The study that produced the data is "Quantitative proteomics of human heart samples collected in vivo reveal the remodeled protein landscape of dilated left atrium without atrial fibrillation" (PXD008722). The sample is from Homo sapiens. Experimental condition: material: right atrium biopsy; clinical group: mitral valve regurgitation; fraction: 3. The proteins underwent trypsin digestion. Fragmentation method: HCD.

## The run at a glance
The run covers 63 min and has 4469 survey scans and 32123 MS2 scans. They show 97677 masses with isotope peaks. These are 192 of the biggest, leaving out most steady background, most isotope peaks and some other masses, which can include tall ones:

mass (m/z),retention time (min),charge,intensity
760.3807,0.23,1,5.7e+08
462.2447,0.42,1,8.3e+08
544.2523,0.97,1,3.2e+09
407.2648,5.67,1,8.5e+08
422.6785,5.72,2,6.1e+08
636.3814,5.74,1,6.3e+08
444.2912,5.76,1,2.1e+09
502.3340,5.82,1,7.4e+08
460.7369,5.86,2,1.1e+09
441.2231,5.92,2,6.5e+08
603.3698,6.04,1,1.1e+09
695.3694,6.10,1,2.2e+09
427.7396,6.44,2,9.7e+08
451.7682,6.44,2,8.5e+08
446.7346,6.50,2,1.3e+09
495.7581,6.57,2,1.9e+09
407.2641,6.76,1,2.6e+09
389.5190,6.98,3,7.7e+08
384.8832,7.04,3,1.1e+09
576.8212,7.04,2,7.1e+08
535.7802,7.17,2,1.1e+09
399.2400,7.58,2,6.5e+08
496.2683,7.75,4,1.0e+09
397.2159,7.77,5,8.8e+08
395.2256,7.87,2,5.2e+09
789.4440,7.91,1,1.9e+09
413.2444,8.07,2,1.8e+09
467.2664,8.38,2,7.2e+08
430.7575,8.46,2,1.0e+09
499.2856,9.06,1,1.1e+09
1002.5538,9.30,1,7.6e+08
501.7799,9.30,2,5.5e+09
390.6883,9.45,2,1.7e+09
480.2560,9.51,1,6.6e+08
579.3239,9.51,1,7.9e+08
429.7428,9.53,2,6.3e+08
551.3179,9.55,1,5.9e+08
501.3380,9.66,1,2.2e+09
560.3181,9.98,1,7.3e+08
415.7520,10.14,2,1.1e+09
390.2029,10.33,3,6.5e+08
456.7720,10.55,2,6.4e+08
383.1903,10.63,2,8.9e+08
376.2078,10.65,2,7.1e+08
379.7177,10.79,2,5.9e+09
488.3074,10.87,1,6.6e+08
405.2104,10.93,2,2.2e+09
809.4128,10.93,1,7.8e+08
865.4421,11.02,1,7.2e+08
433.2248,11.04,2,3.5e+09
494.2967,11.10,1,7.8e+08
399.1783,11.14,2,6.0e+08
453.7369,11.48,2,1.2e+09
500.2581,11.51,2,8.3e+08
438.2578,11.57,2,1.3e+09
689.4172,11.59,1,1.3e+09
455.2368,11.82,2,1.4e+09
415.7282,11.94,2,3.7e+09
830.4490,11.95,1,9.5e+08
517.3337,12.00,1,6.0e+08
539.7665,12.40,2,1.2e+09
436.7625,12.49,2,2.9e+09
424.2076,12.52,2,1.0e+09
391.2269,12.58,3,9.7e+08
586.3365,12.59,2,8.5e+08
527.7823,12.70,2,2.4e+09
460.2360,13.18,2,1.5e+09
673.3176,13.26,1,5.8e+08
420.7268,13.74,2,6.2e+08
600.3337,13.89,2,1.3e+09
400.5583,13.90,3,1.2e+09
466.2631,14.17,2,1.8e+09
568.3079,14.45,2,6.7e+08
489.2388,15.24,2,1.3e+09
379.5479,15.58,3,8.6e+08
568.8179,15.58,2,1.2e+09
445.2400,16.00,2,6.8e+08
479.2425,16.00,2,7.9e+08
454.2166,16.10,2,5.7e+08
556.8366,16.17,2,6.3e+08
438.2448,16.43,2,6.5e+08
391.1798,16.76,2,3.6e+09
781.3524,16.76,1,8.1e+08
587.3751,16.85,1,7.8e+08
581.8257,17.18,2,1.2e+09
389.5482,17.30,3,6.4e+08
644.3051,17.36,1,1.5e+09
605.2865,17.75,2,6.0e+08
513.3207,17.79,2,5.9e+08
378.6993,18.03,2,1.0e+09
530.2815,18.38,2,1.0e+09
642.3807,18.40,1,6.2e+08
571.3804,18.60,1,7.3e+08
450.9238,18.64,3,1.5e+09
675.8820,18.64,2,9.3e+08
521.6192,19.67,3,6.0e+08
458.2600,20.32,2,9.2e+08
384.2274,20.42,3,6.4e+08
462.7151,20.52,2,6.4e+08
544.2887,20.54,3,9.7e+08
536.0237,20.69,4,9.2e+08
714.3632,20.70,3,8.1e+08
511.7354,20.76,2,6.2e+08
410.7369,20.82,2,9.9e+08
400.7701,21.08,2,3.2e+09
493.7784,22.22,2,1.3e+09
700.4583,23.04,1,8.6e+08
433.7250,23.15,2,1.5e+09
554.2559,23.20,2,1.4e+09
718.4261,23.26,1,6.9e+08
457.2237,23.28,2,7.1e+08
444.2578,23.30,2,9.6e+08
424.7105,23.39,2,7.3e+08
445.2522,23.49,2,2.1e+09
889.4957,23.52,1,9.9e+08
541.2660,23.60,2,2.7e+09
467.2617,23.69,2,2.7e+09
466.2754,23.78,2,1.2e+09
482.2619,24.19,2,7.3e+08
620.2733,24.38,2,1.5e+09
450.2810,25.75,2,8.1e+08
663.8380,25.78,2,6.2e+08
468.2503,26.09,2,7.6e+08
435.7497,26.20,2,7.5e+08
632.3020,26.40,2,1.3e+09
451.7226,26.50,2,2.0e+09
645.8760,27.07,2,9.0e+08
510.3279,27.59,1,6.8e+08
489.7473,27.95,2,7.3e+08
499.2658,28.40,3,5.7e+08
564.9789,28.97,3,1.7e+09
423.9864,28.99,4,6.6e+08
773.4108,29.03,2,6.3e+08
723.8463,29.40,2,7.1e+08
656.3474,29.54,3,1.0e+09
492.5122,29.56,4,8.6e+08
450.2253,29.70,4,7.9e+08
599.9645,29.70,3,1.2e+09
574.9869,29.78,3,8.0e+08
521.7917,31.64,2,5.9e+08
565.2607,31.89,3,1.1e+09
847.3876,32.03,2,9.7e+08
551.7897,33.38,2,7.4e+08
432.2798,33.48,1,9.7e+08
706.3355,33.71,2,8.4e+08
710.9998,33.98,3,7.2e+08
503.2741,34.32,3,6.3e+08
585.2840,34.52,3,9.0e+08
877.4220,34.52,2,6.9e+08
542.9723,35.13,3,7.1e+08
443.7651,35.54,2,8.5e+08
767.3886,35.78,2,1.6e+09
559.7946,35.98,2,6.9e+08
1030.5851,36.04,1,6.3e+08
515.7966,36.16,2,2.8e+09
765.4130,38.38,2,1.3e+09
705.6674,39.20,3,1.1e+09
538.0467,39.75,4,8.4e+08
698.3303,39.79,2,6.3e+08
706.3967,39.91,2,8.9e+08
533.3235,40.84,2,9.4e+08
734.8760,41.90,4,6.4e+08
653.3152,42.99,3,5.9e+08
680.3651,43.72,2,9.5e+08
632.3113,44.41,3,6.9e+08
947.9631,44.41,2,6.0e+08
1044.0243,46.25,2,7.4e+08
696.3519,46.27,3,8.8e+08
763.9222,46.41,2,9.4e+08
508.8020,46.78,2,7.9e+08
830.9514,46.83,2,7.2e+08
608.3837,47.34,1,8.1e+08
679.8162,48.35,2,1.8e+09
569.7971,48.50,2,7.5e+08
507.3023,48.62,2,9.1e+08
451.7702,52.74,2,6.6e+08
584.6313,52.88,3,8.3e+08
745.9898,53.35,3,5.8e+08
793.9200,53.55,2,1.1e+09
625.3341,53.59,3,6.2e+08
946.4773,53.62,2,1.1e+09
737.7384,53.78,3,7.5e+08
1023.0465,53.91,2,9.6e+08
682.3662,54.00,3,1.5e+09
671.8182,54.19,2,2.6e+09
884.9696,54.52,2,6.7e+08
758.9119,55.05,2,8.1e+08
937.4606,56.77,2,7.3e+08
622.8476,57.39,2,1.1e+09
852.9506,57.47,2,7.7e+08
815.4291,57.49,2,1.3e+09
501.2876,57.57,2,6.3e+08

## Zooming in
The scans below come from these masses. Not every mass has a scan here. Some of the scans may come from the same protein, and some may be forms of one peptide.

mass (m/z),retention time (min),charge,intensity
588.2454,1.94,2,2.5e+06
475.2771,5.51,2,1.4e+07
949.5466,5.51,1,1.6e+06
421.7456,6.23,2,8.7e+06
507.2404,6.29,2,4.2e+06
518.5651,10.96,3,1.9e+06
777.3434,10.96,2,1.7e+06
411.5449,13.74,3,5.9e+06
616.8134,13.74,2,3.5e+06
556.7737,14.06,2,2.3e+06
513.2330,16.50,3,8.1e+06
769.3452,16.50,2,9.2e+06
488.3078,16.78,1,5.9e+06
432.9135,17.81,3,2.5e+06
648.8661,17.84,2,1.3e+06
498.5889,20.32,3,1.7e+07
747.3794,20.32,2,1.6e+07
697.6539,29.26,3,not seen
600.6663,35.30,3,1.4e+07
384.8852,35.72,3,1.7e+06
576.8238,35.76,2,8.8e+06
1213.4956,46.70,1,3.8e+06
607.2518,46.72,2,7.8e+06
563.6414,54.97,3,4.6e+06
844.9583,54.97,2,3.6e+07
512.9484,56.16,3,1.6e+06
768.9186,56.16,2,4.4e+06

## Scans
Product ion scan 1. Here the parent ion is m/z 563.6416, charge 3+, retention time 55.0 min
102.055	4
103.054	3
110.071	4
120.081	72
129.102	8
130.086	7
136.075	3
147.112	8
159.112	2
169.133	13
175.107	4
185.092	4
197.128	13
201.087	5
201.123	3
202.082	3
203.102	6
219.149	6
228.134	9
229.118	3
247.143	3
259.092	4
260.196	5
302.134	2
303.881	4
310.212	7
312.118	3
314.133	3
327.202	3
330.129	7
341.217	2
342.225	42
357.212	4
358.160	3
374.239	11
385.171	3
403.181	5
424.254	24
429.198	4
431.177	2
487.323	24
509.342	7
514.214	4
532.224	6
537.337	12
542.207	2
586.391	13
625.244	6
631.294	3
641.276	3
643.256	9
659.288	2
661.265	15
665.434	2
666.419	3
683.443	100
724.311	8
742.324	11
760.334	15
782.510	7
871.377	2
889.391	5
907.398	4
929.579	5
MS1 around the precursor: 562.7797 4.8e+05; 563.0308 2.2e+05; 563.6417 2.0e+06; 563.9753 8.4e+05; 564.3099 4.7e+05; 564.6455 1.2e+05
Potential peptides:
1. TTEAEEVFVPVLNIK, 0.99
Source protein: Exopolyphosphatase PRUNE1 (PRUNE1, Q86TP1)
Interpreted peaks: {"y6": 683.443, "immonium F": 120.081, "y6++": 342.225, "internal-PVLN": 424.254, "y4": 487.323, "b7": 760.334, "b6": 661.265, "internal-VP-CO": 169.133, "internal-VP": 197.128, "y5": 586.391, "internal-PVLNI": 537.337, "b7-H2O": 742.324, "y3": 374.239, "b6-H2O": 643.256, "internal-LN": 228.134, "y1-H2O": 129.102, "y1": 147.112, "y7": 782.510, "internal-PVL": 310.212, "y1-NH3": 130.086, "internal-EAE": 330.129, "internal-VF-CO": 219.149, "b2": 203.102, "b5": 532.224, "y2": 260.196, "b4": 403.181, "internal-EA": 201.087, "b8-H2O": 889.391, "y8": 929.579, "a2": 175.107, "y3-NH3": 357.212, "b5-H2O": 514.214, "b2-H2O": 185.092, "immonium E": 102.055, "b8": 907.398, "internal-EE": 259.092, "internal-AEEV": 429.198, "internal-EEV": 358.160, "internal-EAE-H2O": 312.118, "internal-VLN": 327.202, "b4-H2O": 385.171, "internal-EV": 229.118, "internal-EV-CO": 201.123, "internal-VF": 247.143, "b3-H2O": 314.133, "y6-NH3": 666.419, "internal-TEA": 302.134, "internal-TEAE": 431.177, "internal-LNI": 341.217}

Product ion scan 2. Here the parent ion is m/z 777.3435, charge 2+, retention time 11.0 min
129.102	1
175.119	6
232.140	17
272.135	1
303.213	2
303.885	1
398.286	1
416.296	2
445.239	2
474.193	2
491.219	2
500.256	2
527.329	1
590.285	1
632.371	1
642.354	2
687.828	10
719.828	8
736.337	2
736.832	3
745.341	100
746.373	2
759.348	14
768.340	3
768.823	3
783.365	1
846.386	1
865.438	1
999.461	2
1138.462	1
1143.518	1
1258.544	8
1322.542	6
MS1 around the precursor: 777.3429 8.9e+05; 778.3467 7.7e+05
Potential peptides:
1. DRQGC(+57.02)TM(+15.99)VVGSDGR, 0.90
Source protein: Phosphoglucomutase-like protein 5 (PGM5, Q15124)
Interpreted peaks: {"p-CH4SO++": 745.341, "y2": 232.140, "y13-CH4SO++": 687.828, "b12-CH4SO": 1258.544, "y13++": 719.828, "b12": 1322.542, "y1": 175.119, "p-NH3++": 768.823, "p-H2O++": 768.340, "y5": 491.219, "y5-NH3": 474.193, "b9-CH4SO": 999.461, "b11-CH4SO": 1143.518, "y6": 590.285, "b2": 272.135}

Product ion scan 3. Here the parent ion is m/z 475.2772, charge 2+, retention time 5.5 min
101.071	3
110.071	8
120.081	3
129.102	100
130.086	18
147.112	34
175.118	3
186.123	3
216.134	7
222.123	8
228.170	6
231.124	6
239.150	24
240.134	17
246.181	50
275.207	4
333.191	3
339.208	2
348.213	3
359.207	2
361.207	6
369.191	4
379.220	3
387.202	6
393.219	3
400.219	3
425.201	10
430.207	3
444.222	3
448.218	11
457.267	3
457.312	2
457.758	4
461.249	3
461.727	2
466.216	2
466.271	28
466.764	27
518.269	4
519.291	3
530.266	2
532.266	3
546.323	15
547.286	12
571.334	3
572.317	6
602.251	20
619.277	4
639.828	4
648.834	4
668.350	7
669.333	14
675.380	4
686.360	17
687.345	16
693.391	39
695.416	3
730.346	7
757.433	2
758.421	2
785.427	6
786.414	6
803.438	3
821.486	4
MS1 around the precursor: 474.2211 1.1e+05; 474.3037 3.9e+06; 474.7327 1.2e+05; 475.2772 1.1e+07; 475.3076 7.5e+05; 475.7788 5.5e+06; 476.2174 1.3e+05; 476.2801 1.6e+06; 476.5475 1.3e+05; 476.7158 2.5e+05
Potential peptides:
1. QKFGKDVK, 0.99
Source protein: Prenylcysteine oxidase 1 (PCYOX1, Q9UHG3)
Interpreted peaks: {"y1-H2O": 129.102, "y2": 246.181, "y6": 693.391, "y1": 147.112, "p-H2O++": 466.271, "p-NH3++": 466.764, "b2-H2O": 239.150, "y1-NH3": 130.086, "b2-NH3": 240.134, "b6-H2O": 686.360, "b6-NH3": 687.345, "y5": 546.323, "internal-FGKD": 448.218, "b4-H2O++": 222.123, "b7-NH3": 786.414, "y2-H2O": 228.170, "b7-H2O": 785.427, "y3": 361.207, "b5-NH3": 572.317, "b3-NH3": 387.202, "y6-H2O": 675.380, "y7": 821.486, "internal-KFG": 333.191, "internal-GK": 186.123, "b5-H2O": 571.334, "internal-GKDV": 400.219, "a1": 101.071, "b4-NH3": 444.222, "b7-H2O++": 393.219, "b7": 803.438, "immonium F": 120.081, "b4": 461.249}

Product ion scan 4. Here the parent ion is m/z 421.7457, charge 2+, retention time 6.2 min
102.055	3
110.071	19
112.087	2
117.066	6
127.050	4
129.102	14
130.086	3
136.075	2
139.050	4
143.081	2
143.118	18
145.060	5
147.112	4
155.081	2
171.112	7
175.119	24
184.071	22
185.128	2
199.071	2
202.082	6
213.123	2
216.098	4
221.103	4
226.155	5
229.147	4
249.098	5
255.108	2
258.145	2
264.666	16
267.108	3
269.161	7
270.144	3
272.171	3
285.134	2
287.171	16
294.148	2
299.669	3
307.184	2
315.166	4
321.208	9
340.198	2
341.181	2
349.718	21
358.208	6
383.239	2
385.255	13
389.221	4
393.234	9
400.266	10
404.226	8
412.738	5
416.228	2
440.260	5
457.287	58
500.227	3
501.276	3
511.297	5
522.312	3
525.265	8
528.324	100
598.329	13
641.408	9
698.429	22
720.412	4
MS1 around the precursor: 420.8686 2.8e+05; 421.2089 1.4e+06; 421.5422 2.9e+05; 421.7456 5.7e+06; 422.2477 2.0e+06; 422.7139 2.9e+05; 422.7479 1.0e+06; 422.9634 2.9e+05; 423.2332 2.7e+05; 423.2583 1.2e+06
Potential peptides:
1. GSGLAGPKR, 0.99
Source protein: Actin-binding protein WASF2 (WASF2, Q9Y6W5)
Interpreted peaks: {"y5": 528.324, "y4": 457.287, "y1": 175.119, "y7": 698.429, "b3-H2O": 184.071, "y7++": 349.718, "internal-GL-CO": 143.118, "a4": 287.171, "y5++": 264.666, "y3": 400.266, "y8++": 393.234, "y6++": 321.208, "y6": 641.408, "internal-GL": 171.112, "b3": 202.082, "a2": 117.066, "b2": 145.060, "y5-NH3": 511.297, "internal-PK": 226.155, "y4-NH3": 440.260, "p-H2O++": 412.738, "y4++": 229.147, "b2-H2O": 127.050, "b4": 315.166, "immonium R-NH3": 112.087, "internal-SGL": 258.145, "internal-LA": 185.128, "internal-GP": 155.081, "y3-NH3": 383.239}

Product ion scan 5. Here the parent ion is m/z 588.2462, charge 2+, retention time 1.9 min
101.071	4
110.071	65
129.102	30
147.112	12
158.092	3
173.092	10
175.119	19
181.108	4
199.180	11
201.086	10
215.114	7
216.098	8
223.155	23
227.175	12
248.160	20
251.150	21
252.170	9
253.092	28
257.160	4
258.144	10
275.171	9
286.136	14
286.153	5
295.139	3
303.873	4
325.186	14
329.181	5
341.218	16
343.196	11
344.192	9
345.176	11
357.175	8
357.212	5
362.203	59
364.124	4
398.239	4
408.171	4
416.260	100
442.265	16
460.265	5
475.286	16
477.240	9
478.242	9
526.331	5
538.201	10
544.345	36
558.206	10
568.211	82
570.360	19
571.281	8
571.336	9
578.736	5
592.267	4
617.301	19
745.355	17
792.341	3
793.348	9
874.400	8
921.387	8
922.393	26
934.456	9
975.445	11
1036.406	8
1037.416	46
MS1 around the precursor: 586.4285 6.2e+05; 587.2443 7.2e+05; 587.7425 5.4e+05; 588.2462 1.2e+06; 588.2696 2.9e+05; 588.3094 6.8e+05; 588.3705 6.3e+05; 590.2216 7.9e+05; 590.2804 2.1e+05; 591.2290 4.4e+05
Potential peptides:
1. HDEAEDASSGR picked at isotope +2, 0.90
Source protein: Bone morphogenetic protein 10 (BMP10, O95393)
Interpreted peaks: {"immonium H": 110.071, "y10 13C": 1037.416, "b2": 253.092, "y9 13C": 922.393, "y1": 175.119, "y8 13C": 793.348, "y5": 477.240, "y10": 1036.406, "y9": 921.387, "y2-NH3": 215.114, "y6": 592.267, "b3-H2O": 364.124, "y8": 792.341, "y1-NH3": 158.092}

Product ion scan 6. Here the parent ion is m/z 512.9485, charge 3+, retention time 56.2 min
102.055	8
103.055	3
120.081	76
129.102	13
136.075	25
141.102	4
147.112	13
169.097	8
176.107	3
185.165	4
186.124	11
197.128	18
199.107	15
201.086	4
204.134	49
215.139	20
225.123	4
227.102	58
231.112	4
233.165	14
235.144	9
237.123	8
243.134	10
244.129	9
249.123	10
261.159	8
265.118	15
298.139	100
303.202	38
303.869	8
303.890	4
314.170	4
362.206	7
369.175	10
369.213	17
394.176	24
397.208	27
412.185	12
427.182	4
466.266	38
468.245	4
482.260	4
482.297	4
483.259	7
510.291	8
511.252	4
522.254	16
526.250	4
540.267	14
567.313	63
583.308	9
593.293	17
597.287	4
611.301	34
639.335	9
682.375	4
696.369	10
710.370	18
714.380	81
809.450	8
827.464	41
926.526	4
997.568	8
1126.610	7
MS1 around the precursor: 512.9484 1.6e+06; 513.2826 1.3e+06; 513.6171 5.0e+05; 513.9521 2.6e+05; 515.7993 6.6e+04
Potential peptides:
1. ELAPEAVLFTYVGK, 0.99
Source protein: Fatty-acid amide hydrolase 1 (FAAH, O00519)
Interpreted peaks: {"internal-APE": 298.139, "y6": 714.380, "immonium F": 120.081, "y5": 567.313, "internal-PE": 227.102, "y2": 204.134, "y7": 827.464, "y3": 303.202, "y4": 466.266, "b6": 611.301, "internal-PEAV": 397.208, "immonium Y": 136.075, "internal-FTY-H2O": 394.176, "a2": 215.139, "b7": 710.370, "b6-H2O": 593.293, "b5-H2O": 522.254, "internal-PE-CO": 199.107, "internal-TY": 265.118, "internal-LF-CO": 233.165, "b5": 540.267, "y1-H2O": 129.102, "y1": 147.112, "internal-FTY": 412.185, "y2-H2O": 186.124, "b2": 243.134, "internal-APEA": 369.175, "y6-H2O": 696.369, "internal-FT": 249.123, "a6": 583.308, "y12-NH3++": 639.335, "internal-PEAVL": 510.291, "y9": 997.568, "a1": 102.055, "internal-LF": 261.159, "internal-TY-CO": 237.123, "internal-AP": 169.097, "y7-H2O": 809.450, "internal-LFT": 362.206, "y10": 1126.610, "a7": 682.375, "b2-H2O": 225.123, "b3": 314.170, "internal-AP-CO": 141.102, "internal-EA": 201.086, "y8": 926.526, "internal-FT-H2O": 231.112, "internal-FTYV": 511.252}

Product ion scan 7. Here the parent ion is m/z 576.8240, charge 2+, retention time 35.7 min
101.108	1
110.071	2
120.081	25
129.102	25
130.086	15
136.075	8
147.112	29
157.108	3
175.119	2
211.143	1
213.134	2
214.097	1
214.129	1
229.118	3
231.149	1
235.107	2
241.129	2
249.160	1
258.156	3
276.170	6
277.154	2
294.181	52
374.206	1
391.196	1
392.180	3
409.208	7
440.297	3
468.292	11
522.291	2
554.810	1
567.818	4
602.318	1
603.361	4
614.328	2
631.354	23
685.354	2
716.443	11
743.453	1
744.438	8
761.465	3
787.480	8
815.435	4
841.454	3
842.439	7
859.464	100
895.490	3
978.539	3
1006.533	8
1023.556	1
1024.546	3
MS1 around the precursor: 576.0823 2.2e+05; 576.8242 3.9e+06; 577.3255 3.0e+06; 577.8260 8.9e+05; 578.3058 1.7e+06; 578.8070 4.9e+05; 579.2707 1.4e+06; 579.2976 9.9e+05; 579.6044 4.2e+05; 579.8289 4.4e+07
Potential peptides:
1. RTPLYIDFK, 0.99
Source protein: Bone morphogenetic protein 10 (BMP10, O95393)
Interpreted peaks: {"b7": 859.464, "y2": 294.181, "y1": 147.112, "y1-H2O": 129.102, "immonium F": 120.081, "b5": 631.354, "y1-NH3": 130.086, "b4": 468.292, "a6": 716.443, "b6": 744.438, "immonium Y": 136.075, "b8": 1006.533, "b7-NH3": 842.439, "y3": 409.208, "y2-H2O": 276.170, "a5": 603.361, "p-H2O++": 567.818, "a8": 978.539, "b7-H2O": 841.454, "internal-ID": 229.118, "b2": 258.156, "a4": 440.297, "y3-NH3": 392.180, "y7": 895.490, "y2-NH3": 277.154, "y4": 522.291, "y5": 685.354, "b2-NH3": 241.129, "b5-NH3": 614.328, "internal-PLYID": 602.318, "internal-PLY": 374.206, "immonium K": 101.108, "y3-H2O": 391.196, "internal-PL": 211.143}

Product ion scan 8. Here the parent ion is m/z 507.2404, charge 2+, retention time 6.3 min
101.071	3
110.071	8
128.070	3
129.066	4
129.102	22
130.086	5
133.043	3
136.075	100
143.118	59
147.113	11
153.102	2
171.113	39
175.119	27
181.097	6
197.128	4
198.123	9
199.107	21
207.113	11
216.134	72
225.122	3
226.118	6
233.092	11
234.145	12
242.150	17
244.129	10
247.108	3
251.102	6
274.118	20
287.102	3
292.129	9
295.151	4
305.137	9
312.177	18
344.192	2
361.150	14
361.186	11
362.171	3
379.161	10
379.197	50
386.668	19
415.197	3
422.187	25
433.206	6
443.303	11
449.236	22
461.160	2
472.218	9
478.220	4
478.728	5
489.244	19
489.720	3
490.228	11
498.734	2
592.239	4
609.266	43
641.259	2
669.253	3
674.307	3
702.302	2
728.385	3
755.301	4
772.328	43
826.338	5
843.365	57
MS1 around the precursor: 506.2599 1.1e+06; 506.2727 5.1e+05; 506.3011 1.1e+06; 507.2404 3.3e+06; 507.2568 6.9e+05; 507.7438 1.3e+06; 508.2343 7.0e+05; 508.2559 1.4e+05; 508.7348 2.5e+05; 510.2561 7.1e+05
Potential peptides:
1. GLAYC(+57.02)HHR, 0.99
Source protein: Cyclin-dependent kinase 18 (CDK18, Q07002)
Interpreted peaks: {"immonium Y": 136.075, "a2": 143.118, "y6": 843.365, "y4": 609.266, "y5": 772.328, "b2": 171.113, "y1": 175.119, "y6++": 422.187, "y3": 449.236, "y5++": 386.668, "y2": 312.177, "b3": 242.150, "y4++": 305.137, "immonium H": 110.071, "y6-NH3": 826.338, "y7++": 478.728, "y5-NH3": 755.301, "y4-NH3": 592.239, "y2-NH3": 295.151, "immonium C(cam)": 133.043, "a6": 674.307, "b2-H2O": 153.102, "b6": 702.302, "internal-YC(+57.02)H": 461.160}

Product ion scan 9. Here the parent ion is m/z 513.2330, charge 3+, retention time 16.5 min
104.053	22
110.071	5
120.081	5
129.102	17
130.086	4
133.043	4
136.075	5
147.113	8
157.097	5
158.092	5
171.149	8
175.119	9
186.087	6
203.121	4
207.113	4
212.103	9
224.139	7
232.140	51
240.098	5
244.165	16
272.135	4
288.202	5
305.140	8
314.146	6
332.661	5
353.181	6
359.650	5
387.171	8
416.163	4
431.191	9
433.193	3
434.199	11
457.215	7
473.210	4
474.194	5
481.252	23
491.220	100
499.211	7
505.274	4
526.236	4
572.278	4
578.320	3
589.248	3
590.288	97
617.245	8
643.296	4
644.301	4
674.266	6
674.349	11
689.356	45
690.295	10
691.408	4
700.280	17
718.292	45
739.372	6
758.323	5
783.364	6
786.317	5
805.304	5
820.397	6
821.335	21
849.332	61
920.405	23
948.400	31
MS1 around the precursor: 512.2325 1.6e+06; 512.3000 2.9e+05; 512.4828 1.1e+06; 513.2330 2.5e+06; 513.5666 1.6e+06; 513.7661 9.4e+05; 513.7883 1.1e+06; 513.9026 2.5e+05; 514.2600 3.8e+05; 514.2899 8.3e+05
Compared with scan 2, this peptide measures about 16.00 Da lighter. Shared peaks include that scan's b2, y1, y2, y5 and y6.
Potential peptides:
1. DRQGC(+57.02)TMVVGSDGR, 0.99
Source protein: Phosphoglucomutase-like protein 5 (PGM5, Q15124)
Interpreted peaks: {"y5": 491.220, "y6": 590.288, "b7": 849.332, "y2": 232.140, "y7": 689.356, "b6": 718.292, "b8": 948.400, "a8": 920.405, "immonium M": 104.053, "a7": 821.335, "internal-VG-CO": 129.102, "b6-H2O": 700.280, "y4": 434.199, "a6": 690.295, "y1": 175.119, "b5": 617.245, "b4": 457.215, "y8": 820.397, "internal-QG": 186.087, "internal-VG": 157.097, "y1-NH3": 158.092, "b6++": 359.650, "y5-NH3": 474.194, "b7-H2O++": 416.163, "immonium C(cam)": 133.043, "b2": 272.135, "y6-H2O": 572.278, "y5-H2O": 473.210, "a5": 589.248}

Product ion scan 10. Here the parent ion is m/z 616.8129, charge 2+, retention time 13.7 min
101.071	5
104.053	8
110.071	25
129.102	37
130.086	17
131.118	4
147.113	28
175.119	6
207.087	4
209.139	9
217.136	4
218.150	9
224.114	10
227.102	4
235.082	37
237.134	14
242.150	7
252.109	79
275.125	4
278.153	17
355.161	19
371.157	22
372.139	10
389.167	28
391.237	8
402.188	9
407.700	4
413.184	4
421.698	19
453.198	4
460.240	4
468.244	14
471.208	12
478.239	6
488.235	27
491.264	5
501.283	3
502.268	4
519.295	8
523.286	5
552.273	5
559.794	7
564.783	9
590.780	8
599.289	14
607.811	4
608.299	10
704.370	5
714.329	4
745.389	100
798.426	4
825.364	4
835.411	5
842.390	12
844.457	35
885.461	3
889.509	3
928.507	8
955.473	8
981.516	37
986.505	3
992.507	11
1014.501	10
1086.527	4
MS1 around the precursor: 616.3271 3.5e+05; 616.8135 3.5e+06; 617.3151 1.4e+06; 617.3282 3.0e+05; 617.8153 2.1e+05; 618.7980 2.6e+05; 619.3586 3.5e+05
Potential peptides:
1. NHHVPEQLMK, 0.99
Source protein: Cadherin-19 (CDH19, Q9H159)
Interpreted peaks: {"y6": 745.389, "b2": 252.109, "y1-H2O": 129.102, "b2-NH3": 235.082, "y8": 981.516, "y7": 844.457, "y1": 147.113, "b3": 389.167, "b4": 488.235, "immonium H": 110.071, "b3-H2O": 371.157, "b7++": 421.698, "internal-PEQ": 355.161, "y2": 278.153, "y1-NH3": 130.086, "internal-PEQL": 468.244, "internal-HV": 237.134, "internal-PEQLM": 599.289, "b4-NH3": 471.208, "b7": 842.390, "b3-NH3": 372.139, "p-NH3++": 608.299, "a2": 224.114, "internal-HV-CO": 209.139, "immonium M": 104.053, "y3": 391.237, "y4": 519.295, "b8": 955.473, "internal-QL": 242.150, "y9++": 559.794, "b8++": 478.239, "y8++": 491.264, "immonium Q": 101.071, "internal-HH": 275.125, "y4-NH3": 502.268, "p-H2O++": 607.811, "b7-NH3": 825.364, "a4": 460.240, "b6": 714.329, "internal-PE": 227.102, "b7-NH3++": 413.184, "y4-H2O": 501.283}

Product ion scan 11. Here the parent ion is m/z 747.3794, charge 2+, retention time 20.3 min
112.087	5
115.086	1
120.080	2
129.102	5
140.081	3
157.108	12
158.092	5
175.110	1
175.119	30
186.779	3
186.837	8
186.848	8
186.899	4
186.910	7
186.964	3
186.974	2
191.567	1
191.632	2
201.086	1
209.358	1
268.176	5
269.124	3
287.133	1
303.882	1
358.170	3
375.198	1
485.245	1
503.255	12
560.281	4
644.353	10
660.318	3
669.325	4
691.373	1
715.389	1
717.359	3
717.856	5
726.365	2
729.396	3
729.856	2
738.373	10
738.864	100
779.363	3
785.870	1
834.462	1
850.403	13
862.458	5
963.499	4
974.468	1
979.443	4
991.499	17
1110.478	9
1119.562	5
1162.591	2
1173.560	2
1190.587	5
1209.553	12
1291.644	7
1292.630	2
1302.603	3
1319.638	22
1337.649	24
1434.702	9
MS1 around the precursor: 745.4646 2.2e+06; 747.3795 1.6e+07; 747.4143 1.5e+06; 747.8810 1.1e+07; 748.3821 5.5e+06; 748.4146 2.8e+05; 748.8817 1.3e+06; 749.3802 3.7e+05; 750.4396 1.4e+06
Potential peptides:
1. RKVMEAFEQAER, 0.99
Source protein: 2-oxoisovalerate dehydrogenase subunit alpha, mitochondrial (BCKDHA, P12694)
Interpreted peaks: {"p-NH3++": 738.864, "y1": 175.119, "y11": 1337.649, "b11": 1319.638, "b8": 991.499, "y7": 850.403, "y1-H2O": 157.108, "y4": 503.255, "y10": 1209.553, "b5": 644.353, "p-H2O++": 738.373, "y9": 1110.478, "a11": 1291.644, "b9": 1119.562, "b2-NH3": 268.176, "b10": 1190.587, "b7": 862.458, "immonium R-NH3": 112.087, "y1-NH3": 158.092, "b9++": 560.281, "y11++": 669.325, "y8": 979.443, "a8": 963.499, "b11-NH3": 1302.603, "y3-NH3": 358.170, "b11++": 660.318, "y6": 779.363, "b10-NH3": 1173.560, "immonium F": 120.080, "y2-NH3": 287.133, "internal-EA": 201.086, "y4-H2O": 485.245, "b8-NH3": 974.468, "y3": 375.198, "b6": 715.389, "a7": 834.462}

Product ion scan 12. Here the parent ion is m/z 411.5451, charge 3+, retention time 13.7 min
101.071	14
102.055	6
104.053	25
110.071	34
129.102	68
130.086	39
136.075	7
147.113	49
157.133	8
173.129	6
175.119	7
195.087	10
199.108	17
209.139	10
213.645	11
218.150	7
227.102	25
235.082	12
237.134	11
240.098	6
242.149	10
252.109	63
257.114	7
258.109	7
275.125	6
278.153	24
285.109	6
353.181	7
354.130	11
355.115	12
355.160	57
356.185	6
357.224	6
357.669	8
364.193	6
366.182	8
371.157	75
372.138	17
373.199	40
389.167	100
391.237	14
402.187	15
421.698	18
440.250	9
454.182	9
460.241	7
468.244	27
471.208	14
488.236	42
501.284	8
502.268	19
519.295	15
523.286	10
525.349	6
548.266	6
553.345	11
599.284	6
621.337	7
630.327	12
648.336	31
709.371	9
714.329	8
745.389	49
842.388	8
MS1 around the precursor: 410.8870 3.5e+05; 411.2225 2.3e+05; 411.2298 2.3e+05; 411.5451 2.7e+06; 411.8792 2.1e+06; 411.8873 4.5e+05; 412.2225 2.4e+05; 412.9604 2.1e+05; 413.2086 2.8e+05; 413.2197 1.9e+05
The same neutral mass as scan 10, at another charge and at about the same time. Shared peaks include that scan's b6, b7, b7++, y1, y2, y3, y4 and y6.
Potential peptides:
1. NHHVPEQLMK, 0.99
Source protein: Cadherin-19 (CDH19, Q9H159)
Interpreted peaks: {"b3": 389.167, "b3-H2O": 371.157, "y1-H2O": 129.102, "b2": 252.109, "internal-PEQ": 355.160, "y1": 147.113, "y6": 745.389, "b4": 488.236, "y6++": 373.199, "y1-NH3": 130.086, "immonium H": 110.071, "y5": 648.336, "internal-PEQL": 468.244, "internal-PE": 227.102, "immonium M": 104.053, "y2": 278.153, "y4-NH3": 502.268, "b7++": 421.698, "b3-NH3": 372.138, "internal-PE-CO": 199.108, "y4": 519.295, "b4-NH3": 471.208, "y3": 391.237, "immonium Q": 101.071, "b2-NH3": 235.082, "y5-H2O": 630.327, "internal-HV": 237.134, "b3++": 195.087, "internal-QL": 242.149, "internal-HV-CO": 209.139, "b7": 842.388, "y4-H2O": 501.284, "b6++": 357.669, "b6": 714.329, "a4": 460.241, "internal-EQ": 258.109, "internal-HH": 275.125, "immonium E": 102.055, "y6-H2O++": 364.193, "internal-EQ-H2O": 240.098, "internal-PEQLM": 599.284}

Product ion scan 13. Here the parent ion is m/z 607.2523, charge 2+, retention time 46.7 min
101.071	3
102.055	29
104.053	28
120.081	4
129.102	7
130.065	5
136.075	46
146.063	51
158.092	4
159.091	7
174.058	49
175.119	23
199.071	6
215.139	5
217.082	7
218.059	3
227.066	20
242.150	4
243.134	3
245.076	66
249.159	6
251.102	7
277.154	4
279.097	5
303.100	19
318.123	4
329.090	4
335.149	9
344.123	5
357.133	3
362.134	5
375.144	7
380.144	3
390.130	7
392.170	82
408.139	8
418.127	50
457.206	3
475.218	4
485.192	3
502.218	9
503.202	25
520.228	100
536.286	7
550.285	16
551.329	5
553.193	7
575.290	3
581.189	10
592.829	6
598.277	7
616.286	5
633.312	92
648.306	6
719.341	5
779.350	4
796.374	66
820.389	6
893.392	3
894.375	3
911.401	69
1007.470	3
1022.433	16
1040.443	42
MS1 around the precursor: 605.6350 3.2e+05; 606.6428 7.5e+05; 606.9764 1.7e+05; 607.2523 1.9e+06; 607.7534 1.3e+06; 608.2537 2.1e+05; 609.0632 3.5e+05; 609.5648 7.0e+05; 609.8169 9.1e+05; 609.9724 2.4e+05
Potential peptides:
1. (+42.01)-MEDYLQGC(+57.02)R, 0.99
Source protein: Exopolyphosphatase PRUNE1 (PRUNE1, Q86TP1)
Interpreted peaks: {"y4": 520.228, "y5": 633.312, "y3": 392.170, "y7": 911.401, "internal-ED": 245.076, "y6": 796.374, "a1": 146.063, "b3": 418.127, "b1": 174.058, "immonium Y": 136.075, "y8": 1040.443, "immonium E": 102.055, "immonium M": 104.053, "y4-NH3": 503.202, "y1": 175.119, "internal-ED-H2O": 227.066, "b2": 303.100, "y8-H2O": 1022.433, "b4": 581.189, "y4-H2O": 502.218, "y2": 335.149, "internal-EDY": 408.139, "internal-DY-CO": 251.102, "internal-ED-CO": 217.082, "y3-NH3": 375.144, "a3": 390.130, "a4": 553.193, "internal-YL-CO": 249.159, "y5-NH3": 616.286, "internal-DY": 279.097, "internal-YL": 277.154, "y6-NH3": 779.350, "y1-NH3": 158.092, "y2-NH3": 318.123, "internal-LQ": 242.150, "y7-NH3": 894.375, "immonium Q": 101.071, "y7-H2O": 893.392, "internal-GC(+57.02)": 218.059}

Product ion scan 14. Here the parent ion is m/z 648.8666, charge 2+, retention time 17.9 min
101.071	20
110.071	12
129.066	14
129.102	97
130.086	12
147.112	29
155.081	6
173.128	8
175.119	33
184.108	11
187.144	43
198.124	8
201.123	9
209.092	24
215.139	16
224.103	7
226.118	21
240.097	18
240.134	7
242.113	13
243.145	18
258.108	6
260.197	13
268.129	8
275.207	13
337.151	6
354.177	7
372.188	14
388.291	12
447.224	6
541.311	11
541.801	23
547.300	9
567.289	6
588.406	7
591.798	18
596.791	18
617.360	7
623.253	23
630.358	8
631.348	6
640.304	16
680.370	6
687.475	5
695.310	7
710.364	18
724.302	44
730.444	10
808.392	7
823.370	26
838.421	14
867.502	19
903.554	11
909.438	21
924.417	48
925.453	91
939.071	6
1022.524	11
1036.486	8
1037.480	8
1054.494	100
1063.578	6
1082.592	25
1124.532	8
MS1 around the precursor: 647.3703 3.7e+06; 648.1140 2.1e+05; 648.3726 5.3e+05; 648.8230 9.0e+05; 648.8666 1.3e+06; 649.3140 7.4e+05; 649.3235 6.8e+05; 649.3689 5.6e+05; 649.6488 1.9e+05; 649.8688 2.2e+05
Potential peptides:
1. TLSQHLNDLKK, 0.99
Source protein: Myomegalin (PDE4DIP, Q5VU43)
Interpreted peaks: {"y1-H2O": 129.102, "a2": 187.144, "y1": 147.112, "y9": 1082.592, "y9++": 541.801, "b8": 909.438, "immonium Q": 101.071, "y7": 867.502, "b2": 215.139, "y2": 275.207, "y3": 388.291, "y1-NH3": 130.086, "immonium H": 110.071, "b9": 1022.524, "y6": 730.444, "y5": 617.360, "b5": 567.289, "b6": 680.370}

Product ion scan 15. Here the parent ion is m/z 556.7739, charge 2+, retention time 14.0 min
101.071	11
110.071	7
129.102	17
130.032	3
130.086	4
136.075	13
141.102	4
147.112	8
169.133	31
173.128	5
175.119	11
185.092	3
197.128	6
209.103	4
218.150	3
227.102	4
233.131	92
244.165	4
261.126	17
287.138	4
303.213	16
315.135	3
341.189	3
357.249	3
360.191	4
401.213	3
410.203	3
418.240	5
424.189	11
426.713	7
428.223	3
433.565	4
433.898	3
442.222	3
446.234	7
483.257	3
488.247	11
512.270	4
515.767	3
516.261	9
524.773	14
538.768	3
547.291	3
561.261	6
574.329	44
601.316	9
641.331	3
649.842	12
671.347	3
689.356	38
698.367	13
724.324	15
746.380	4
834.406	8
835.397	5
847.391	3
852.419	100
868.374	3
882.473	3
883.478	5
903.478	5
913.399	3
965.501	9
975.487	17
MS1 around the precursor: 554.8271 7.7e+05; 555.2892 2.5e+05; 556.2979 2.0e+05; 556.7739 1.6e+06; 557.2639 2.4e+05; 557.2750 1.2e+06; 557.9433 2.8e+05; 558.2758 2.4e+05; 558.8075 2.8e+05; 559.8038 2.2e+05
Potential peptides:
1. M(+15.99)IYDGVDRK, 0.99
Source protein: Bone morphogenetic protein 10 (BMP10, O95393)
Interpreted peaks: {"y7": 852.419, "a2": 233.131, "y5": 574.329, "y6": 689.356, "b2": 261.126, "y1-H2O": 129.102, "y2": 303.213, "p-CH4SO++": 524.773, "immonium Y": 136.075, "b3": 424.189, "y8": 965.501, "y1": 147.112, "y7-H2O": 834.406, "y7++": 426.713, "b2-CH4SO": 197.128, "y3": 418.240, "y7-NH3": 835.397, "y1-NH3": 130.086, "b3-CH4SO": 360.191, "internal-GVDR": 428.223, "y3-NH3": 401.213, "y8++": 483.257, "y6-H2O": 671.347}

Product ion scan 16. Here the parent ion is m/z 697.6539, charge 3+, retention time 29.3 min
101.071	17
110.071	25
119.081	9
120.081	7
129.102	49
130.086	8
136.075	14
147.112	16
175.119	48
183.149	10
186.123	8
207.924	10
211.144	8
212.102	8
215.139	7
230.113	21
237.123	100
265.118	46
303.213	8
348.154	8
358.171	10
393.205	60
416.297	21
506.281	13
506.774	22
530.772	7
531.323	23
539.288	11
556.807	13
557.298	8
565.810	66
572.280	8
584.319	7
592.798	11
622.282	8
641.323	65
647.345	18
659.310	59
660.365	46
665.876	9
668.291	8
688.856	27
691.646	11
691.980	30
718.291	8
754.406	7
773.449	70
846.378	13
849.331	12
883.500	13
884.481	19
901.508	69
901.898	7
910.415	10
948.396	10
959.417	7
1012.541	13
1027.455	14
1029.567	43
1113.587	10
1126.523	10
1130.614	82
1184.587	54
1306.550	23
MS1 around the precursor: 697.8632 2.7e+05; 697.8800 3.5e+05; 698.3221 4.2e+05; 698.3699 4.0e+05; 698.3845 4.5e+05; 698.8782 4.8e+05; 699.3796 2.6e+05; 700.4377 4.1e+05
Relative to scan 9, the neutral mass is about 553.26 Da heavier. The peaks in common include that scan's b6, b7, b8 and y1.
Potential peptides:
1. DRQGC(+57.02)TMVVGSDGRYFSR, 0.90
Source protein: Phosphoglucomutase-like protein 5 (PGM5, Q15124)
Interpreted peaks: {"y6++": 393.205, "y17+++": 659.310, "y1": 175.119, "p-NH3+++": 691.980, "b12": 1306.550, "immonium Q": 101.071, "immonium Y": 136.075, "y9-NH3": 1027.455, "y15++": 846.378, "b7": 849.331, "p-H2O+++": 691.646, "y10-NH3": 1126.523, "b8": 948.396, "y16++": 910.415, "b6": 718.291, "y4": 572.280, "immonium F": 120.081, "y16-NH3++": 901.898}

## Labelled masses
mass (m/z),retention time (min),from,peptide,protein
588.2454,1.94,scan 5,HDEAEDASSGR picked at isotope +2,BMP10
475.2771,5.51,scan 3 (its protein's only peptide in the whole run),QKFGKDVK,PCYOX1 (rests on one peptide)
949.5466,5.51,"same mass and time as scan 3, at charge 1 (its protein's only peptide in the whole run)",QKFGKDVK,PCYOX1 (rests on one peptide)
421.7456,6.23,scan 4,GSGLAGPKR,WASF2
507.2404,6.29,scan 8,GLAYC(+57.02)HHR,CDK18
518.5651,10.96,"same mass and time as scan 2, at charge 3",DRQGC(+57.02)TM(+15.99)VVGSDGR,PGM5
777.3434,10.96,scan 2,DRQGC(+57.02)TM(+15.99)VVGSDGR,PGM5
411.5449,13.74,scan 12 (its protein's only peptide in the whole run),NHHVPEQLMK,CDH19 (rests on one peptide)
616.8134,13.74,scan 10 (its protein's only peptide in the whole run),NHHVPEQLMK,CDH19 (rests on one peptide)
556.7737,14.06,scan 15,M(+15.99)IYDGVDRK,BMP10
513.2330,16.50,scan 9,DRQGC(+57.02)TMVVGSDGR,PGM5
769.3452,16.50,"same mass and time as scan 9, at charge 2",DRQGC(+57.02)TMVVGSDGR,PGM5
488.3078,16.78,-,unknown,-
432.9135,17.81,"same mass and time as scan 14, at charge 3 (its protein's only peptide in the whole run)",TLSQHLNDLKK,PDE4DIP (rests on one peptide)
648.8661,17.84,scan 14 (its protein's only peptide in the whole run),TLSQHLNDLKK,PDE4DIP (rests on one peptide)
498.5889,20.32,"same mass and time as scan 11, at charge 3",RKVMEAFEQAER,BCKDHA
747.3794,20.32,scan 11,RKVMEAFEQAER,BCKDHA
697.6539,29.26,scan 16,DRQGC(+57.02)TMVVGSDGRYFSR,PGM5
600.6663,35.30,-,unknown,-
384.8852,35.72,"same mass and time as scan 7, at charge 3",RTPLYIDFK,BMP10
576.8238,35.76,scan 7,RTPLYIDFK,BMP10
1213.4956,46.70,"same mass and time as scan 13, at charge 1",(+42.01)-MEDYLQGC(+57.02)R,PRUNE1
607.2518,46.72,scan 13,(+42.01)-MEDYLQGC(+57.02)R,PRUNE1
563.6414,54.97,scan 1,TTEAEEVFVPVLNIK,PRUNE1
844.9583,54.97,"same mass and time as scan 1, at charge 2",TTEAEEVFVPVLNIK,PRUNE1
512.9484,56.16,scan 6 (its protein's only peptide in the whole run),ELAPEAVLFTYVGK,FAAH (rests on one peptide)
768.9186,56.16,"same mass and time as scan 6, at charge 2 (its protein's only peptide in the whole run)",ELAPEAVLFTYVGK,FAAH (rests on one peptide)

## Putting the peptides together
- Scans 1 and 13: 2 peptides of Exopolyphosphatase PRUNE1 (PRUNE1, Q86TP1). These scans cover residues 1-9 and 45-59 of its 453 residues.
- Scans 2, 9 and 16: 2 peptides of Phosphoglucomutase-like protein 5 (PGM5, Q15124). These scans cover residues 56-73 of its 567 residues.
- Scans 5, 7 and 15: 3 peptides of Bone morphogenetic protein 10 (BMP10, O95393). These scans cover residues 156-164, 228-238 and 325-333 of its 424 residues.